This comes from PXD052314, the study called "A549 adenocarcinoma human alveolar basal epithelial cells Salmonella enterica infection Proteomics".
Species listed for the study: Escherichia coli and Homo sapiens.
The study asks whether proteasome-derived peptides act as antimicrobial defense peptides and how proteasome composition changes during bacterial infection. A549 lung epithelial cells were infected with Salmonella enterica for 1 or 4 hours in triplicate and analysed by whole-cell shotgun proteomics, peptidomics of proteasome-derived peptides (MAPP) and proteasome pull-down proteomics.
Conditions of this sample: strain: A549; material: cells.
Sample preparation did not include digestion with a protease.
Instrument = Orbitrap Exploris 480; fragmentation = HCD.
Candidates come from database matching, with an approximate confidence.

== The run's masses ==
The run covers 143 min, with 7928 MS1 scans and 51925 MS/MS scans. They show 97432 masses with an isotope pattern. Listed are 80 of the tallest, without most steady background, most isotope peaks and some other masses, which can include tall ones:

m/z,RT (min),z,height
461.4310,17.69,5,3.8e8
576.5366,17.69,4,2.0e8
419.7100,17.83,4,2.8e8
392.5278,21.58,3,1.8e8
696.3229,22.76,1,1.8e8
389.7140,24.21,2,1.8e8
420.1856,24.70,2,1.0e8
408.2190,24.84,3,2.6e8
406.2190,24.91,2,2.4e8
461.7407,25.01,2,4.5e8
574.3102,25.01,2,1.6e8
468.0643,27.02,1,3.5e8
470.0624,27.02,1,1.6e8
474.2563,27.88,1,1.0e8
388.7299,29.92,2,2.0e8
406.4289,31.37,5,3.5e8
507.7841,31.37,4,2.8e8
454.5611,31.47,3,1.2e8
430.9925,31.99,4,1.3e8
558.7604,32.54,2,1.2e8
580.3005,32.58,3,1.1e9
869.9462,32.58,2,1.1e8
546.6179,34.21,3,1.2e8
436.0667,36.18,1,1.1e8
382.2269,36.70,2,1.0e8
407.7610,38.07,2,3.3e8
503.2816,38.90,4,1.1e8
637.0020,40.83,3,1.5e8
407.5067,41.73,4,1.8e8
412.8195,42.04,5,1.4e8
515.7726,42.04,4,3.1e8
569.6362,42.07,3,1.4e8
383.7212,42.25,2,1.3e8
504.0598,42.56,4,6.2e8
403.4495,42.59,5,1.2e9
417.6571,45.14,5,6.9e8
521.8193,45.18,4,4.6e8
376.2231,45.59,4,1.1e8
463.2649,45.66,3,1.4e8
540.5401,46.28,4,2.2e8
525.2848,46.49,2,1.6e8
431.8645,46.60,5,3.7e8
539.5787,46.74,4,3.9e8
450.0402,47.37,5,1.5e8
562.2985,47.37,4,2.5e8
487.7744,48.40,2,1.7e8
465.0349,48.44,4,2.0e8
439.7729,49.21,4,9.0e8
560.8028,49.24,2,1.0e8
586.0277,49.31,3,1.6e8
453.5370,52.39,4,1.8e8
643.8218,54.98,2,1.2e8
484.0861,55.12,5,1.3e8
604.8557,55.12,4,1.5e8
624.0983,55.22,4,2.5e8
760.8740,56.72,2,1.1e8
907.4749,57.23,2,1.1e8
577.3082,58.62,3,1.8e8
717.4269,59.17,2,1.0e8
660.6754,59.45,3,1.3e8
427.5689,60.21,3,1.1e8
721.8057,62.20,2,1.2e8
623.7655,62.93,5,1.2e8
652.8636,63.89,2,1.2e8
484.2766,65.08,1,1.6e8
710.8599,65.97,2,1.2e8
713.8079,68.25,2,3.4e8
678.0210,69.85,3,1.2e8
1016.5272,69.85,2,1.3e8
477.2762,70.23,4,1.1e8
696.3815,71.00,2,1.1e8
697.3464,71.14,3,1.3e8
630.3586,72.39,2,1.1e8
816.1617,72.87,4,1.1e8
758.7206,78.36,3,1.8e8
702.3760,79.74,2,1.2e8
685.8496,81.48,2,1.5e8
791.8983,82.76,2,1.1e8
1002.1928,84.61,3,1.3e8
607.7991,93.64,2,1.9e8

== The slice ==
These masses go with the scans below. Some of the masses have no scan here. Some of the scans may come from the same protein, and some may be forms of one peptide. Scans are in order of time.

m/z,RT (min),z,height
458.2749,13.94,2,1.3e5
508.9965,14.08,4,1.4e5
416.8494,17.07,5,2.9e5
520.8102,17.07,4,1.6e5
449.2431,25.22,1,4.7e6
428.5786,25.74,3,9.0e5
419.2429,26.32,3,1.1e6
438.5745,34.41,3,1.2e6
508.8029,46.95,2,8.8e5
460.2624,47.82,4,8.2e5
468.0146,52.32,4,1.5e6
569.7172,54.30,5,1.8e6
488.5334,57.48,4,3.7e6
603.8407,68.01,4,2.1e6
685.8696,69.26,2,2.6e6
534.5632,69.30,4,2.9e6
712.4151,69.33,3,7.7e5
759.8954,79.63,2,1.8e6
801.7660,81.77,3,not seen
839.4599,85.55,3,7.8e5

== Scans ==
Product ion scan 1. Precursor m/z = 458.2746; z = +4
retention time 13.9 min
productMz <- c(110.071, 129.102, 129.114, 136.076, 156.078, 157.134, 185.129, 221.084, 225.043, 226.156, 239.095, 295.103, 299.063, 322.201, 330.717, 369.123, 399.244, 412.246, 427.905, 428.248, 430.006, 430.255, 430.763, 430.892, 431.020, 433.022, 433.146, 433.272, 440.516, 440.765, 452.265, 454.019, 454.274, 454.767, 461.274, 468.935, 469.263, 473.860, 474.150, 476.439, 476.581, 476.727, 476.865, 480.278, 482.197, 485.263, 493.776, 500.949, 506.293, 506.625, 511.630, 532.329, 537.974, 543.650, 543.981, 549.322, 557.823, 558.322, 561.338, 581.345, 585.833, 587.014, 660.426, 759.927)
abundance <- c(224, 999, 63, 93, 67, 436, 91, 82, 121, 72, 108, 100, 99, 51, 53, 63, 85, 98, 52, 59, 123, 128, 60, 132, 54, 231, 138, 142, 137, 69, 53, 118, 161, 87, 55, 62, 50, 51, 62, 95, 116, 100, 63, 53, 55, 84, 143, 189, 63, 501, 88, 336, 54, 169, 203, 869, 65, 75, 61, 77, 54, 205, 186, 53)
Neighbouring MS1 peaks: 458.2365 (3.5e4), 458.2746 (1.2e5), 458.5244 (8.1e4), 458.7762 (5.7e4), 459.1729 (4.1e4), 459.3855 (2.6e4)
Assignment: ALKHRQGKNHKMRII, probability 90%
Protein: 26S proteasome non-ATPase regulatory subunit 4 (PSMD4, P55036)
Peak annotations: 110.071: immonium H; 129.114: immonium R; 157.134: a2; 185.129: b2; 322.201: y5-NH3 2+; 330.717: y5 2+; 399.244: y6 2+; 412.246: y13 4+; 440.516: y14 4+; 440.765: y14 4+ isotope; 454.019: precursor-NH3 4+; 454.274: precursor-NH3 4+ isotope; 506.625: y12 3+; 532.329: y4; 549.322: y13 3+; 585.833: b10 2+; 587.014: y14 3+; 660.426: y5

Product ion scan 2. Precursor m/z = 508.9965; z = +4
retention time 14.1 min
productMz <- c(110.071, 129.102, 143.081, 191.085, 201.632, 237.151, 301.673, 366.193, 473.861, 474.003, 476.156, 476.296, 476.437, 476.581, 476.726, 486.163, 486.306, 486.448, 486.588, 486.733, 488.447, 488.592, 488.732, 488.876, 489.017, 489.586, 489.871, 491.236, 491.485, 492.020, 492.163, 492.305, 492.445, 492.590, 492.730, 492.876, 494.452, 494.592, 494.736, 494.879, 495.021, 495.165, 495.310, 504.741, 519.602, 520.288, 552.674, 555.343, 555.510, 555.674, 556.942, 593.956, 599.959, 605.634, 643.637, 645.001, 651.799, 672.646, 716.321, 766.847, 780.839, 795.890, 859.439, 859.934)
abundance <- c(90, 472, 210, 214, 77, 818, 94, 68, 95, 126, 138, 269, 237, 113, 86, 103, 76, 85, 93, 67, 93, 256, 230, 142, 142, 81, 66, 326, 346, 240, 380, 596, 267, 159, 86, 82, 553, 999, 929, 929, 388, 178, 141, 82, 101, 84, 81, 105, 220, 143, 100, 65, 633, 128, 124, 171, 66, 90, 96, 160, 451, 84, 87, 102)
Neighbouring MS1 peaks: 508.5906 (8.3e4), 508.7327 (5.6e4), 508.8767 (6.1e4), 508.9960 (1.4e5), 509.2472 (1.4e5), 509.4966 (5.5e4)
Assignment: SMEEQRQRQEEEARRA, probability 90%
Protein: 26S proteasome non-ATPase regulatory subunit 4 (PSMD4, P55036)
Peak annotations: 191.085: a2; 201.632: y3 2+; 237.151: y4 2+; 301.673: y5 2+; 366.193: y6 2+; 504.741: precursor-NH3 4+; 519.602: y12 3+; 605.634: y14 3+; 651.799: b10 2+; 716.321: b11 2+; 780.839: b12 2+

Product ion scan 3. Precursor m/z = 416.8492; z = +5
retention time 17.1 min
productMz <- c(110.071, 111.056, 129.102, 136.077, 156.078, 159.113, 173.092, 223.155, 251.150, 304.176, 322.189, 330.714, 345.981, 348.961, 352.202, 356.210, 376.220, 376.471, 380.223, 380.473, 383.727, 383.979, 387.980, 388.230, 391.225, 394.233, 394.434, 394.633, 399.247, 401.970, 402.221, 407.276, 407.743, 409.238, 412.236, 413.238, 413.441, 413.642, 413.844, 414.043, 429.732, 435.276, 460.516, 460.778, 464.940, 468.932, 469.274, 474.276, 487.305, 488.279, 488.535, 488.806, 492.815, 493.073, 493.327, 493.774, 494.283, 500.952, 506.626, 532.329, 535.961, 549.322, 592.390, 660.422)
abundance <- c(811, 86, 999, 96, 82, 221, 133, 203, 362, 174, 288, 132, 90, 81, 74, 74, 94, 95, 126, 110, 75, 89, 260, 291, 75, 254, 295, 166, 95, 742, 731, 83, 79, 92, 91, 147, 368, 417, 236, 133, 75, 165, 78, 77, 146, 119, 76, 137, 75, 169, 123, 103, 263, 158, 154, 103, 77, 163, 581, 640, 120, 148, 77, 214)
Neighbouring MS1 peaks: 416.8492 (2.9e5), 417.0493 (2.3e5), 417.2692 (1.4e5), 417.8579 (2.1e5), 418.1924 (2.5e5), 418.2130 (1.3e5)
Against scan 1, this peptide measures about 250.14 Da heavier. The peaks in common include scan 1's y4, y5, y5 2+, y6 2+, y12 3+ and y13 3+. Shifted by that mass: scan 1's b2 to 435.276 (b4 here).
Assignment: HLALKHRQGKNHKMRII, probability 90%
Protein: 26S proteasome non-ATPase regulatory subunit 4 (PSMD4, P55036)
Peak annotations: 110.071: immonium H; 223.155: a2; 251.150: b2; 304.176: b3-H2O; 322.189: b3; 330.714: y5 2+; 399.247: y6 2+; 407.276: a4; 413.441: precursor-NH3 5+; 413.642: precursor-NH3 5+ isotope; 413.844: precursor-NH3 5+ 2nd isotope; 414.043: precursor-NH3 5+ 3rd isotope; 435.276: b4; 474.276: b12 3+; 506.626: y12 3+; 532.329: y4; 549.322: y13 3+; 660.422: y5

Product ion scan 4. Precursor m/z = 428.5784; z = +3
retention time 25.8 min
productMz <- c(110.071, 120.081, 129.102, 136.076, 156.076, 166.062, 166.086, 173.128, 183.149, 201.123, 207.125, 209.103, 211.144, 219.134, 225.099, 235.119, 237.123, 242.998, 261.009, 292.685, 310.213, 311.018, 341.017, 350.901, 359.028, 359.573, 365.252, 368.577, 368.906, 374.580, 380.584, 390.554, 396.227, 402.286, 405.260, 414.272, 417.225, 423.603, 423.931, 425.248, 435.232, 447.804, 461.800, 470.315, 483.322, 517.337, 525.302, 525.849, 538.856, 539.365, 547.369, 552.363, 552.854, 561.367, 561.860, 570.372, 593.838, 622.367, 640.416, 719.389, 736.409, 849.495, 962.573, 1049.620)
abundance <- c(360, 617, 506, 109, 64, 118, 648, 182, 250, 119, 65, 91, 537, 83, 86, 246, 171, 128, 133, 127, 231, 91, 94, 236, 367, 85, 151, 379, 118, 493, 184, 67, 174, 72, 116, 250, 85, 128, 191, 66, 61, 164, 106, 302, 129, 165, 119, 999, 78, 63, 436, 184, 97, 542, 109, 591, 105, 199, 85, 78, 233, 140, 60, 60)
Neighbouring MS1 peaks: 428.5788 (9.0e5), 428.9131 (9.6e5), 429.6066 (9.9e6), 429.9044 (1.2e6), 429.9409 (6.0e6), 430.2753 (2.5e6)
Assignment: PHSIINGYKRV, probability 99%
Protein: Large ribosomal subunit protein uL10 (RPLP0, P05388) (or a close relative)
Peak annotations: 110.071: immonium H; 136.076: immonium Y; 207.125: a2; 235.119: b2; 396.227: y10 3+; 402.286: y3; 417.225: b4-H2O; 425.248: y7 2+; 435.232: b4; 525.302: y9 2+; 593.838: y10 2+; 622.367: y5; 719.389: b7; 736.409: y6; 849.495: y7; 962.573: y8; 1049.620: y9

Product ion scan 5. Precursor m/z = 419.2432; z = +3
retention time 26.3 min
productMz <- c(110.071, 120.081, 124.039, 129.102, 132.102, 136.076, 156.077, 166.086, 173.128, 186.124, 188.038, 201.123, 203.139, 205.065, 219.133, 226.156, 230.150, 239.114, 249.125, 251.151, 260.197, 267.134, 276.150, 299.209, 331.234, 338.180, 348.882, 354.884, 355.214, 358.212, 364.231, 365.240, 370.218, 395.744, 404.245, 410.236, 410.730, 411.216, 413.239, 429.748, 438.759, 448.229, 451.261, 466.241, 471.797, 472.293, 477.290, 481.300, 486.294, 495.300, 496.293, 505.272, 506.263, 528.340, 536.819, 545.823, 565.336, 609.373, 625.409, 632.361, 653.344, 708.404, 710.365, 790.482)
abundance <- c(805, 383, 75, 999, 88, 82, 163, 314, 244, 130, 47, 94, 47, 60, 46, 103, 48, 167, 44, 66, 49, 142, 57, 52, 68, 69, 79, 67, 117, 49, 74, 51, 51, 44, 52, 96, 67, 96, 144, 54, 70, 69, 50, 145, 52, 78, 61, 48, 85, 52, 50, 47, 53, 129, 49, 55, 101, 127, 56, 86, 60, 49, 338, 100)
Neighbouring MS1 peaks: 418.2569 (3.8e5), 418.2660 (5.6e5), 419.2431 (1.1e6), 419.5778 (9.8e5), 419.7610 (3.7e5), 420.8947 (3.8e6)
Assignment: HTVQPKGKITF, probability 99%
Protein: 26S proteasome non-ATPase regulatory subunit 4 (PSMD4, P55036) (or a close relative)
Peak annotations: 110.071: immonium H; 120.081: immonium F; 166.086: y1; 239.114: b2; 249.125: y2-H2O; 267.134: y2; 299.209: internal GKI; 338.180: b3; 395.744: y7 2+; 413.239: precursor-H2O 3+; 429.748: b8-H2O 2+; 438.759: b8 2+; 448.229: b4-H2O; 451.261: y8-NH3 2+; 466.241: b4; 486.294: b9-H2O 2+; 495.300: b9 2+; 536.819: b10-H2O 2+; 545.823: b10 2+; 565.336: y5; 790.482: y7

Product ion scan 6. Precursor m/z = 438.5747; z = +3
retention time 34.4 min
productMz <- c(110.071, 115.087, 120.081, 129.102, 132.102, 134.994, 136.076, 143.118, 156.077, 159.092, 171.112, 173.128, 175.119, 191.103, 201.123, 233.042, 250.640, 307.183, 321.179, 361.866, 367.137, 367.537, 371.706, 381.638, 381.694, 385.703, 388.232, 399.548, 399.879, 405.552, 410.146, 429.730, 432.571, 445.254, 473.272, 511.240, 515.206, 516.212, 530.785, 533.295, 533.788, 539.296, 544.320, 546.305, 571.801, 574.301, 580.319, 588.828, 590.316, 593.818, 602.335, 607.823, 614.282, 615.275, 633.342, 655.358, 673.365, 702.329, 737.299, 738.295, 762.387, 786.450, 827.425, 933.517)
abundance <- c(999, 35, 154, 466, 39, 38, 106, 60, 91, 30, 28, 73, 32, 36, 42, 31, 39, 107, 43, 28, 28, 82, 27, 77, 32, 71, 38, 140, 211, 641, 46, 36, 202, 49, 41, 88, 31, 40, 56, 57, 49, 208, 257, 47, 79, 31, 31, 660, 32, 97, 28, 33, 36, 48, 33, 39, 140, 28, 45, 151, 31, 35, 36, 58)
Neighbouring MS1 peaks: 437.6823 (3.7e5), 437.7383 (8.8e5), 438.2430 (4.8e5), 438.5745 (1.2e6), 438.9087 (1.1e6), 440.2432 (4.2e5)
Assignment: HSRFLEGVRNV, probability 99%
Protein: Large ribosomal subunit protein uL10 (RPLP0, P05388) (or a close relative)
Peak annotations: 110.071: immonium H; 120.081: immonium F; 191.103: b3 2+; 321.179: b5 2+; 385.703: b6 2+; 388.232: y3; 432.571: precursor-H2O 3+; 511.240: b4-NH3; 544.320: y5; 546.305: internal RFLE; 580.319: y10-NH3 2+; 588.828: y10 2+; 655.358: y6-H2O; 673.365: y6; 786.450: y7; 827.425: b7; 933.517: y8

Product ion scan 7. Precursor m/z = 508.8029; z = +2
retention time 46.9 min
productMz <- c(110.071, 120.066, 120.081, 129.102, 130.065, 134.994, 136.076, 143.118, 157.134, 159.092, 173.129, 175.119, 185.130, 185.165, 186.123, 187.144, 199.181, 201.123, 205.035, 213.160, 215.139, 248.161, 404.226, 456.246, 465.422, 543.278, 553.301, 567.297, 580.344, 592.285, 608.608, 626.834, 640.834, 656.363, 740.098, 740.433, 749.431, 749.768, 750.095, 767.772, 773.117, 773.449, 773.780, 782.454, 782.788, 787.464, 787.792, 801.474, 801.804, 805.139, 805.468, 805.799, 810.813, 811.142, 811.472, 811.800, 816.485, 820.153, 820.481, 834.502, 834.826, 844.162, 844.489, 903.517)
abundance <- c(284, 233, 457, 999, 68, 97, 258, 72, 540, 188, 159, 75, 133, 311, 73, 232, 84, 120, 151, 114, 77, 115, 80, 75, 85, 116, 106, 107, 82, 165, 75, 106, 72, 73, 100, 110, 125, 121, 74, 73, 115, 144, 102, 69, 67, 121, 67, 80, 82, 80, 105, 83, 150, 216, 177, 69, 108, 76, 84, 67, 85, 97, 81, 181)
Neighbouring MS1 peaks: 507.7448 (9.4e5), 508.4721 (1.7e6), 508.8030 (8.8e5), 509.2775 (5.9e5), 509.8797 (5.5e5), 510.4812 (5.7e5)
Assignment: LSDVQLIKT, probability 90%
Protein: Large ribosomal subunit protein uL10 (RPLP0, P05388) (or a close relative)
Peak annotations: 120.066: y1; 173.129: a2; 201.123: b2; 248.161: y2; 543.278: b5; 656.363: b6; 816.485: y7; 903.517: y8

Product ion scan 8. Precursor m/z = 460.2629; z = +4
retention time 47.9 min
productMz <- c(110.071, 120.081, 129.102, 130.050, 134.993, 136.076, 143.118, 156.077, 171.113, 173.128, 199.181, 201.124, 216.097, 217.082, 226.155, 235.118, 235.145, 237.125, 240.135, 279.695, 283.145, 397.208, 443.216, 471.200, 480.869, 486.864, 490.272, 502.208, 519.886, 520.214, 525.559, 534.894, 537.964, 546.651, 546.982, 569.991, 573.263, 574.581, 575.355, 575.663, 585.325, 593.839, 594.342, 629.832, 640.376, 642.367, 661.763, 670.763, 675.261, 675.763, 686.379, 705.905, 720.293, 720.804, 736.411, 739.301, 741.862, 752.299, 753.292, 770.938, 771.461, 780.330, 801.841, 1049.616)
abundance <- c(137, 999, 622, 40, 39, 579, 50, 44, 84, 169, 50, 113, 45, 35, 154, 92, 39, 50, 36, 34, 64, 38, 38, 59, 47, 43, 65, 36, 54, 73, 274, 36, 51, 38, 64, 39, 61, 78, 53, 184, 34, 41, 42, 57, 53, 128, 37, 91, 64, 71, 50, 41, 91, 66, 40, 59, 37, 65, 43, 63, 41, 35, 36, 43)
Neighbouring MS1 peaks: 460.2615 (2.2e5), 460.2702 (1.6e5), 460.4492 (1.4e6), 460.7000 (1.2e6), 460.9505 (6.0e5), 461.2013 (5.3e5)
Relative to scan 4, this peptide measures about 554.31 Da heavier. The peaks in common include scan 4's y6, y9 and y10 2+.
Assignment: PTVASVPHSIINGYKRV, probability 90%
Protein: Large ribosomal subunit protein uL10 (RPLP0, P05388) (or a close relative)
Peak annotations: 110.071: immonium H; 136.076: immonium Y; 171.113: a2; 585.325: y10-NH3 2+; 593.839: y10 2+; 594.342: y10 2+ isotope; 642.367: y11 2+; 736.411: y6; 770.938: y14 2+; 1049.616: y9

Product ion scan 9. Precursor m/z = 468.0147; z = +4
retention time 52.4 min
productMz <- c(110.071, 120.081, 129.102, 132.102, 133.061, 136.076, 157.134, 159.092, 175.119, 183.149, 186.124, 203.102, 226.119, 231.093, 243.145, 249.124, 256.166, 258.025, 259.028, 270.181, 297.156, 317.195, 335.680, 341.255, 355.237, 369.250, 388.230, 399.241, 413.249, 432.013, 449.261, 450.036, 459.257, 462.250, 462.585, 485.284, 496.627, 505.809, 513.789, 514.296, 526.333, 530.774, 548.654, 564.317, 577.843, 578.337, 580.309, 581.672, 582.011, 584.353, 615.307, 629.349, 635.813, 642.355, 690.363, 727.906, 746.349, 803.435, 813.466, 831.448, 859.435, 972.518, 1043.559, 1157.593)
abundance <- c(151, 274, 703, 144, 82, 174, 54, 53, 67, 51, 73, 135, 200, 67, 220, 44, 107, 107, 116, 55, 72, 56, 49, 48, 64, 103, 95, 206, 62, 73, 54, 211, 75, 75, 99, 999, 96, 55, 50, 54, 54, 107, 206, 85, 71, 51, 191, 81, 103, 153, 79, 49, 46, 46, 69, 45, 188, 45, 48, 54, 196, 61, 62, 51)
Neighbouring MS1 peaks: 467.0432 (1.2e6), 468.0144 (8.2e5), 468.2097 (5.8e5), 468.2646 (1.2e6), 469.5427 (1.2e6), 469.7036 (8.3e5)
Assignment: TEIRDMLLANKVPAAAR, probability 99%
Protein: Large ribosomal subunit protein uL10 (RPLP0, P05388) (or a close relative)
Peak annotations: 175.119: y1; 203.102: a2; 231.093: b2; 243.145: y5 2+; 317.195: y3; 388.230: y4; 413.249: internal ANKV; 449.261: y9 2+; 485.284: y5; 505.809: y10 2+; 584.353: y6; 615.307: b5; 746.349: b6; 803.435: b15-H2O 2+; 859.435: b7; 972.518: b8; 1043.559: b9; 1157.593: b10

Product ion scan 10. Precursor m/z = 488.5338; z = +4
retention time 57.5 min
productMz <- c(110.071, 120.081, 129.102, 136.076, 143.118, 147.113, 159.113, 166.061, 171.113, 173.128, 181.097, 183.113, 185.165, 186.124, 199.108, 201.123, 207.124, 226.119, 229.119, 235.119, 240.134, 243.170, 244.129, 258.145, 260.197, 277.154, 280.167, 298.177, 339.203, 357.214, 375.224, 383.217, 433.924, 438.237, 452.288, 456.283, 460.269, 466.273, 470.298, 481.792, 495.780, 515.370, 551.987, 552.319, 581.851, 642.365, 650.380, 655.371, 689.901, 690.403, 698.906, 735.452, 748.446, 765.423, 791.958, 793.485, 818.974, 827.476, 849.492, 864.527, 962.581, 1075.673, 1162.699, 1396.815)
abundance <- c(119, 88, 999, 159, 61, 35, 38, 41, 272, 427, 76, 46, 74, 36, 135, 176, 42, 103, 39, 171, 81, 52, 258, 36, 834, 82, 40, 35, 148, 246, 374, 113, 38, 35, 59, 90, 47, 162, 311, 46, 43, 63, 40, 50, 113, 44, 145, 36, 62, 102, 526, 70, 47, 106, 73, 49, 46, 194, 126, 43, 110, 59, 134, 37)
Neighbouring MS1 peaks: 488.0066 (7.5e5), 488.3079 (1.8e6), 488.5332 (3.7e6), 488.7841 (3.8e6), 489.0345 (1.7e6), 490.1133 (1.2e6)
Compared with scan 8, the neutral mass is about 113.08 Da heavier. Moved by the same mass, divided by the ion's charge: that scan's y6 to 849.492 (y7 here), y9 to 1162.699 (y10 here), y10 2+ to 650.380 (y11 2+ here), y11 2+ to 698.906 (y12 2+ here), y14 2+ to 827.476 (y15 2+ here).
Assignment: PTVASVPHSIINGYKRVL, probability 99%
Protein: Large ribosomal subunit protein uL10 (RPLP0, P05388) (or a close relative)
Peak annotations: 110.071: immonium H; 136.076: immonium Y; 171.113: a2; 181.097: b2-H2O; 199.108: b2; 240.134: internal VAS-H2O; 258.145: internal VAS; 280.167: b3-H2O; 298.177: b3; 357.214: internal VASV; 433.924: y11 3+; 438.237: b5-H2O; 466.273: y12 3+; 481.792: y8 2+; 515.370: y4; 551.987: y15 3+; 552.319: y15 3+ isotope; 581.851: y10 2+; 650.380: y11 2+; 689.901: y12-H2O 2+; 690.403: y12-NH3 2+; 698.906: y12 2+; 735.452: y6; 748.446: y13 2+; 791.958: y14 2+; 827.476: y15 2+; 849.492: y7; 962.581: y8; 1075.673: y9; 1162.699: y10; 1396.815: y12

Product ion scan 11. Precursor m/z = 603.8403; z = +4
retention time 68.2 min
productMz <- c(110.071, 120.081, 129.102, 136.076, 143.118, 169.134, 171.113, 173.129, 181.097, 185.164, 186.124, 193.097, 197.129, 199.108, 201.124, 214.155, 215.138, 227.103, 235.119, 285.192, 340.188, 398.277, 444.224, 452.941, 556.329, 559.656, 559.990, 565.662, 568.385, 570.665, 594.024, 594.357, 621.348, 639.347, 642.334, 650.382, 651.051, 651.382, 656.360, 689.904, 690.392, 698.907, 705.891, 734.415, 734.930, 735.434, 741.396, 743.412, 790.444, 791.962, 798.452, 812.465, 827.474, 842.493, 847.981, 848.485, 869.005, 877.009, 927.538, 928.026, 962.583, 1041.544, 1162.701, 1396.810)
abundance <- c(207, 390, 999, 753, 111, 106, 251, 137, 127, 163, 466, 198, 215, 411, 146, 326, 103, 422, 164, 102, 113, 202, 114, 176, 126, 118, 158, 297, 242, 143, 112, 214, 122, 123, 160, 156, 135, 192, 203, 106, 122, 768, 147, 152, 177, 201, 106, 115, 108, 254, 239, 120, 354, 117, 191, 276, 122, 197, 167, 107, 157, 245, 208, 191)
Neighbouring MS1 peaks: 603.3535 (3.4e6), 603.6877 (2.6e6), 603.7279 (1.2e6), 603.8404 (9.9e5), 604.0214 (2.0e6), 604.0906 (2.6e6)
Against scan 10, this peptide measures about 461.23 Da heavier. Shared peaks include that scan's y8, y10, y11 2+, y12, y12 2+, y14 2+ and y15 2+.
Assignment: QIGYPTVASVPHSIINGYKRVL, probability 90%
Protein: Large ribosomal subunit protein uL10 (RPLP0, P05388)
Peak annotations: 110.071: immonium H; 136.076: immonium Y; 214.155: a2; 444.224: b4-H2O; 642.334: b6-H2O; 650.382: y11 2+; 651.051: y18 3+; 651.382: y18 3+ isotope; 689.904: y12-H2O 2+; 690.392: y12-NH3 2+; 698.907: y12 2+; 741.396: b7-H2O; 791.962: y14 2+; 827.474: y15 2+; 877.009: y16 2+; 927.538: y17 2+; 962.583: y8; 1162.701: y10; 1396.810: y12

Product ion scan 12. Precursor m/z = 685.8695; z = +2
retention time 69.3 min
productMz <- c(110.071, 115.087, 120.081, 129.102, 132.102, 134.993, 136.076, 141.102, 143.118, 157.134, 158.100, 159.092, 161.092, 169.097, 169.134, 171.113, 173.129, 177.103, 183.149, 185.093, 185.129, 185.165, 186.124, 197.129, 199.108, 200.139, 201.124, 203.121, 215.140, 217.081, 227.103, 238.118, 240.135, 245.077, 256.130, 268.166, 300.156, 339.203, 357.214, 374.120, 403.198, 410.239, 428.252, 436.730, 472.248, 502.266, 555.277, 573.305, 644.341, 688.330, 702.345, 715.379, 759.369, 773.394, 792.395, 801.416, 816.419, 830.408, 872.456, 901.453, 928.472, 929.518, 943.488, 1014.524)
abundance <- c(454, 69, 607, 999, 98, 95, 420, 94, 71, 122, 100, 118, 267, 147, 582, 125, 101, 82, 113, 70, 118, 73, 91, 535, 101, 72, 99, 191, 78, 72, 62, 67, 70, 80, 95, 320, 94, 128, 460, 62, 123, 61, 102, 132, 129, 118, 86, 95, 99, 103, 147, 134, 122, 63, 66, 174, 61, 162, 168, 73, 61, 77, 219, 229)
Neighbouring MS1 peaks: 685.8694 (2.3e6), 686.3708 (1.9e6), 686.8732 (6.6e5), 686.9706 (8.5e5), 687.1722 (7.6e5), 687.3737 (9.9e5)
Assignment: LADPSAFVAAAPVAA, probability 99%
Protein: Large ribosomal subunit protein uL10 (RPLP0, P05388) (or a close relative)
Peak annotations: 120.081: immonium F; 157.134: a2; 161.092: y2; 185.129: b2; 238.118: internal PSA-H2O; 240.135: internal AAP; 256.130: internal PSA; 268.166: internal APV; 300.156: b3; 339.203: y4-H2O; 357.214: y4; 403.198: internal PSAF; 428.252: y5; 502.266: internal PSAFV; 555.277: b6; 573.305: internal PSAFVA; 702.345: b7; 801.416: b8; 872.456: b9; 943.488: b10; 1014.524: b11

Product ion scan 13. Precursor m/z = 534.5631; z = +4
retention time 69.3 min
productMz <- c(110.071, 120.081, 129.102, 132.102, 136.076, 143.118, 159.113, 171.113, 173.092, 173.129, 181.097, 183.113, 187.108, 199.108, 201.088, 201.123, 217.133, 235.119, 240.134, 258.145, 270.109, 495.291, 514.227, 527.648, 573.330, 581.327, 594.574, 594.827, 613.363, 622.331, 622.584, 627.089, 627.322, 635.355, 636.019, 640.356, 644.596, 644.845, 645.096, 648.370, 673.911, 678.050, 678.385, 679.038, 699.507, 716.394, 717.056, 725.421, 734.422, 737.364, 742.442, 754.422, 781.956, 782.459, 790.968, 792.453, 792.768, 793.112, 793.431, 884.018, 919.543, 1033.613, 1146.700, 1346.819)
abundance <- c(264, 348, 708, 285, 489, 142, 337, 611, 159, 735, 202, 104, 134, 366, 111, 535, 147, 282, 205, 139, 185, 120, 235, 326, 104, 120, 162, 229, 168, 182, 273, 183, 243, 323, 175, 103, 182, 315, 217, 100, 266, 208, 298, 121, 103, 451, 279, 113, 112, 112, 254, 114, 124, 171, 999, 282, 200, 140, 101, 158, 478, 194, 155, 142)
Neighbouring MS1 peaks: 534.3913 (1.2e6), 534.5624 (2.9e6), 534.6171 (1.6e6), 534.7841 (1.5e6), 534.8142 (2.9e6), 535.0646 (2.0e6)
Relative to scan 10, the neutral mass is about 184.12 Da heavier. The peaks in common include that scan's b2. Shifted by that mass, divided by the ion's charge: scan 10's y7 to 1033.613 (y9 here), y8 to 1146.700 (y10 here), y10 to 1346.819 (y12 here), y10 2+ to 673.911 (y12 2+ here), y11 2+ to 742.442 (y13 2+ here).
Assignment: PTVASVPHSIINGYKRVLAL, probability 90%
Protein: Large ribosomal subunit protein uL10 (RPLP0, P05388) (or a close relative)
Peak annotations: 110.071: immonium H; 132.102: y1; 136.076: immonium Y; 171.113: a2; 181.097: b2-H2O; 199.108: b2; 240.134: internal VAS-H2O; 258.145: internal VAS; 495.291: y13 3+; 527.648: y14 3+; 613.363: y17 3+; 673.911: y12 2+; 742.442: y13 2+; 781.956: y14-H2O 2+; 782.459: y14-NH3 2+; 790.968: y14 2+; 884.018: y16 2+; 919.543: y17 2+; 1033.613: y9; 1146.700: y10; 1346.819: y12

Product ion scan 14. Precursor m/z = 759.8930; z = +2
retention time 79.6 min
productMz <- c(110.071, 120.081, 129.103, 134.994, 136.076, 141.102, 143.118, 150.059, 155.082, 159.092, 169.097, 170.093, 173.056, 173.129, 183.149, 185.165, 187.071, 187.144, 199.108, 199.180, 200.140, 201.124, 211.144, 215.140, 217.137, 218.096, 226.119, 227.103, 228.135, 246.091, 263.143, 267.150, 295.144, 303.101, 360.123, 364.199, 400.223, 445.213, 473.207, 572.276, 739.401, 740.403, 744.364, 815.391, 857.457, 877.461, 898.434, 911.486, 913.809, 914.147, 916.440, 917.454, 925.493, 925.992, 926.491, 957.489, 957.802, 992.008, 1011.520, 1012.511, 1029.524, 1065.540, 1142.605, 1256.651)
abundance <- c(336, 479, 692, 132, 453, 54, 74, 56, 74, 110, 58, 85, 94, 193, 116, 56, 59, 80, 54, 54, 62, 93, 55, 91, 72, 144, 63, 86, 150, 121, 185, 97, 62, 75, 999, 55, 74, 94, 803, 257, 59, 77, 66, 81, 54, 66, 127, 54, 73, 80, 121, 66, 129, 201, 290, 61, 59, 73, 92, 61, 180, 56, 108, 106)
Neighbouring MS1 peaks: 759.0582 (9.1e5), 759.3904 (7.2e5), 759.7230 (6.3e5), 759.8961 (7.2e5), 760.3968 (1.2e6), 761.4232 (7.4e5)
Assignment: GDKVGASEATLLNML, probability 90%
Protein: Large ribosomal subunit protein uL10 (RPLP0, P05388) (or a close relative)
Peak annotations: 173.056: b2; 263.143: y2; 400.223: b4; 815.391: b9; 898.434: b10-H2O; 916.440: b10; 1011.520: b11-H2O; 1029.524: b11; 1142.605: b12; 1256.651: b13

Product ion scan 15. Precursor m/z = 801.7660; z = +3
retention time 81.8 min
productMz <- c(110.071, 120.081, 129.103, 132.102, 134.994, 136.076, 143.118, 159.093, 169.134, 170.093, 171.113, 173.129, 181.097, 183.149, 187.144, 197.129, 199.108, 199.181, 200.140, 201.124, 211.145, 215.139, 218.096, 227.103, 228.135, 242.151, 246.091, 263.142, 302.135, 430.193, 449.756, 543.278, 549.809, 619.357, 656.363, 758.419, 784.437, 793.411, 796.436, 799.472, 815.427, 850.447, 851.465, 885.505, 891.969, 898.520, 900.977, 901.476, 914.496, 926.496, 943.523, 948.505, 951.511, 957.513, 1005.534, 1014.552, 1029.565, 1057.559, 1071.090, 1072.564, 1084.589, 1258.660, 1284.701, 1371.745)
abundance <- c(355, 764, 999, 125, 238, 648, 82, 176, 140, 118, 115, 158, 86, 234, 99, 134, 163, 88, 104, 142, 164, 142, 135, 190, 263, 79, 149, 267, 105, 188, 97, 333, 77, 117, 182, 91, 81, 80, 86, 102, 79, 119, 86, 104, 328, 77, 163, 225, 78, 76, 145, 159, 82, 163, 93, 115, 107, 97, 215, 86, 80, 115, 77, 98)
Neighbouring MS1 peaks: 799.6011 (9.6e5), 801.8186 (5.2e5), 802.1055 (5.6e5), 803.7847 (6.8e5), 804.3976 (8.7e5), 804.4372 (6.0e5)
Assignment: SDVQLIKTGDKVGASEATLLNML, probability 99%
Protein: Large ribosomal subunit protein uL10 (RPLP0, P05388) (or a close relative)
Peak annotations: 132.102: y1; 228.135: internal VGA; 263.142: y2; 302.135: b3; 430.193: b4; 543.278: b5; 656.363: b6; 758.419: y7-NH3; 850.447: b17 2+; 885.505: b8; 891.969: b18-H2O 2+; 900.977: b18 2+; 901.476: b18 2+ isotope; 948.505: b19-H2O 2+; 957.513: b19 2+; 1005.534: b20-NH3 2+; 1029.565: a10; 1057.559: b10

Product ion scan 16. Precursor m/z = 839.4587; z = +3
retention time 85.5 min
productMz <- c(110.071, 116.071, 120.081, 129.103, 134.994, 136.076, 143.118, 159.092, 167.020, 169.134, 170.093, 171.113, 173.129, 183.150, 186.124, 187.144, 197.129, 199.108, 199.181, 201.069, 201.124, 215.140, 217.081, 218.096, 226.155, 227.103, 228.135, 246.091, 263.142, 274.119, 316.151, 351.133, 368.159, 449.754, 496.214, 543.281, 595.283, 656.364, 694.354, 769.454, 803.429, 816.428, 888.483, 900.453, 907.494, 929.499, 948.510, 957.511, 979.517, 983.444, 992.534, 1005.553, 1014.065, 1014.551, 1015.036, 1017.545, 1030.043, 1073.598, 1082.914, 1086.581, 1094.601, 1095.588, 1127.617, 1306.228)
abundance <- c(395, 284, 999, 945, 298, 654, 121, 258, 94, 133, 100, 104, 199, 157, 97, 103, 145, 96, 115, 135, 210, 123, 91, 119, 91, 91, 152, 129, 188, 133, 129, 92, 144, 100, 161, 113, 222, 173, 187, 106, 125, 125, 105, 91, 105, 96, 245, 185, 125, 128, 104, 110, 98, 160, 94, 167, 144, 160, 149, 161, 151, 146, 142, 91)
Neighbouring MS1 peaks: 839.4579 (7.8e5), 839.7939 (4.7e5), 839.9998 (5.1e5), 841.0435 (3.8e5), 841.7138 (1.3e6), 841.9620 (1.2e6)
Relative to scan 15, this peptide measures about 113.08 Da heavier. Recurring here: scan 15's y2. Moved by the same mass, divided by the ion's charge: that scan's b4 to 543.281 (b5 here), b5 to 656.364 (b6 here), b6 to 769.454 (b7 here), b18 2+ to 957.511 (b19 2+ here), b19 2+ to 1014.065 (b20 2+ here).
Assignment: LSDVQLIKTGDKVGASEATLLNML, probability 90%
Protein: Large ribosomal subunit protein uL10 (RPLP0, P05388) (or a close relative)
Peak annotations: 173.129: a2; 201.124: b2; 263.142: y2; 316.151: b3; 543.281: b5; 656.364: b6; 769.454: b7; 948.510: b19-H2O 2+; 957.511: b19 2+; 1005.553: b20-NH3 2+; 1014.065: b20 2+; 1127.617: b22 2+

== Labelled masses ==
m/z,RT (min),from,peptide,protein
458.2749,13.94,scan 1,ALKHRQGKNHKMRII,PSMD4
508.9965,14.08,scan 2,SMEEQRQRQEEEARRA,PSMD4
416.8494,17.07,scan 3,HLALKHRQGKNHKMRII,PSMD4
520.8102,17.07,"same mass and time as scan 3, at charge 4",HLALKHRQGKNHKMRII,PSMD4
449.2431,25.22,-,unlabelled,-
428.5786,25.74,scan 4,PHSIINGYKRV,RPLP0 (or a close relative)
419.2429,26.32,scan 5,HTVQPKGKITF,PSMD4 (or a close relative)
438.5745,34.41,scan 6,HSRFLEGVRNV,RPLP0 (or a close relative)
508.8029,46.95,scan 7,LSDVQLIKT,RPLP0 (or a close relative)
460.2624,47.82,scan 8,PTVASVPHSIINGYKRV,RPLP0 (or a close relative)
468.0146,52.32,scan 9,TEIRDMLLANKVPAAAR,RPLP0 (or a close relative)
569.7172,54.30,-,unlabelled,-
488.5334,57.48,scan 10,PTVASVPHSIINGYKRVL,RPLP0 (or a close relative)
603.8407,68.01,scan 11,QIGYPTVASVPHSIINGYKRVL,RPLP0
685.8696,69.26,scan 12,LADPSAFVAAAPVAA,RPLP0 (or a close relative)
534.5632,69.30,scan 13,PTVASVPHSIINGYKRVLAL,RPLP0 (or a close relative)
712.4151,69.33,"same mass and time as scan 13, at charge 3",PTVASVPHSIINGYKRVLAL,RPLP0 (or a close relative)
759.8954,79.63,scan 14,GDKVGASEATLLNML,RPLP0 (or a close relative)
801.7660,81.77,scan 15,SDVQLIKTGDKVGASEATLLNML,RPLP0 (or a close relative)
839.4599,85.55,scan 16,LSDVQLIKTGDKVGASEATLLNML,RPLP0 (or a close relative)

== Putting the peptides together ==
- Scans 1, 2, 3 and 5: 4 peptides of 26S proteasome non-ATPase regulatory subunit 4 (PSMD4, P55036). These scans cover residues 76-86, 94-110 and 223-238 of its 377 residues. 1 of the peptides could also come from a close relative.
- Scans 4, 6, 7, 8, 9, 10, 11, 12, 13, 14, 15 and 16: 12 peptides of Large ribosomal subunit protein uL10 (RPLP0, P05388). These scans cover residues 96-112, 155-178, 212-222, 228-251 and 269-283 of its 317 residues. 11 of the peptides could also come from a close relative.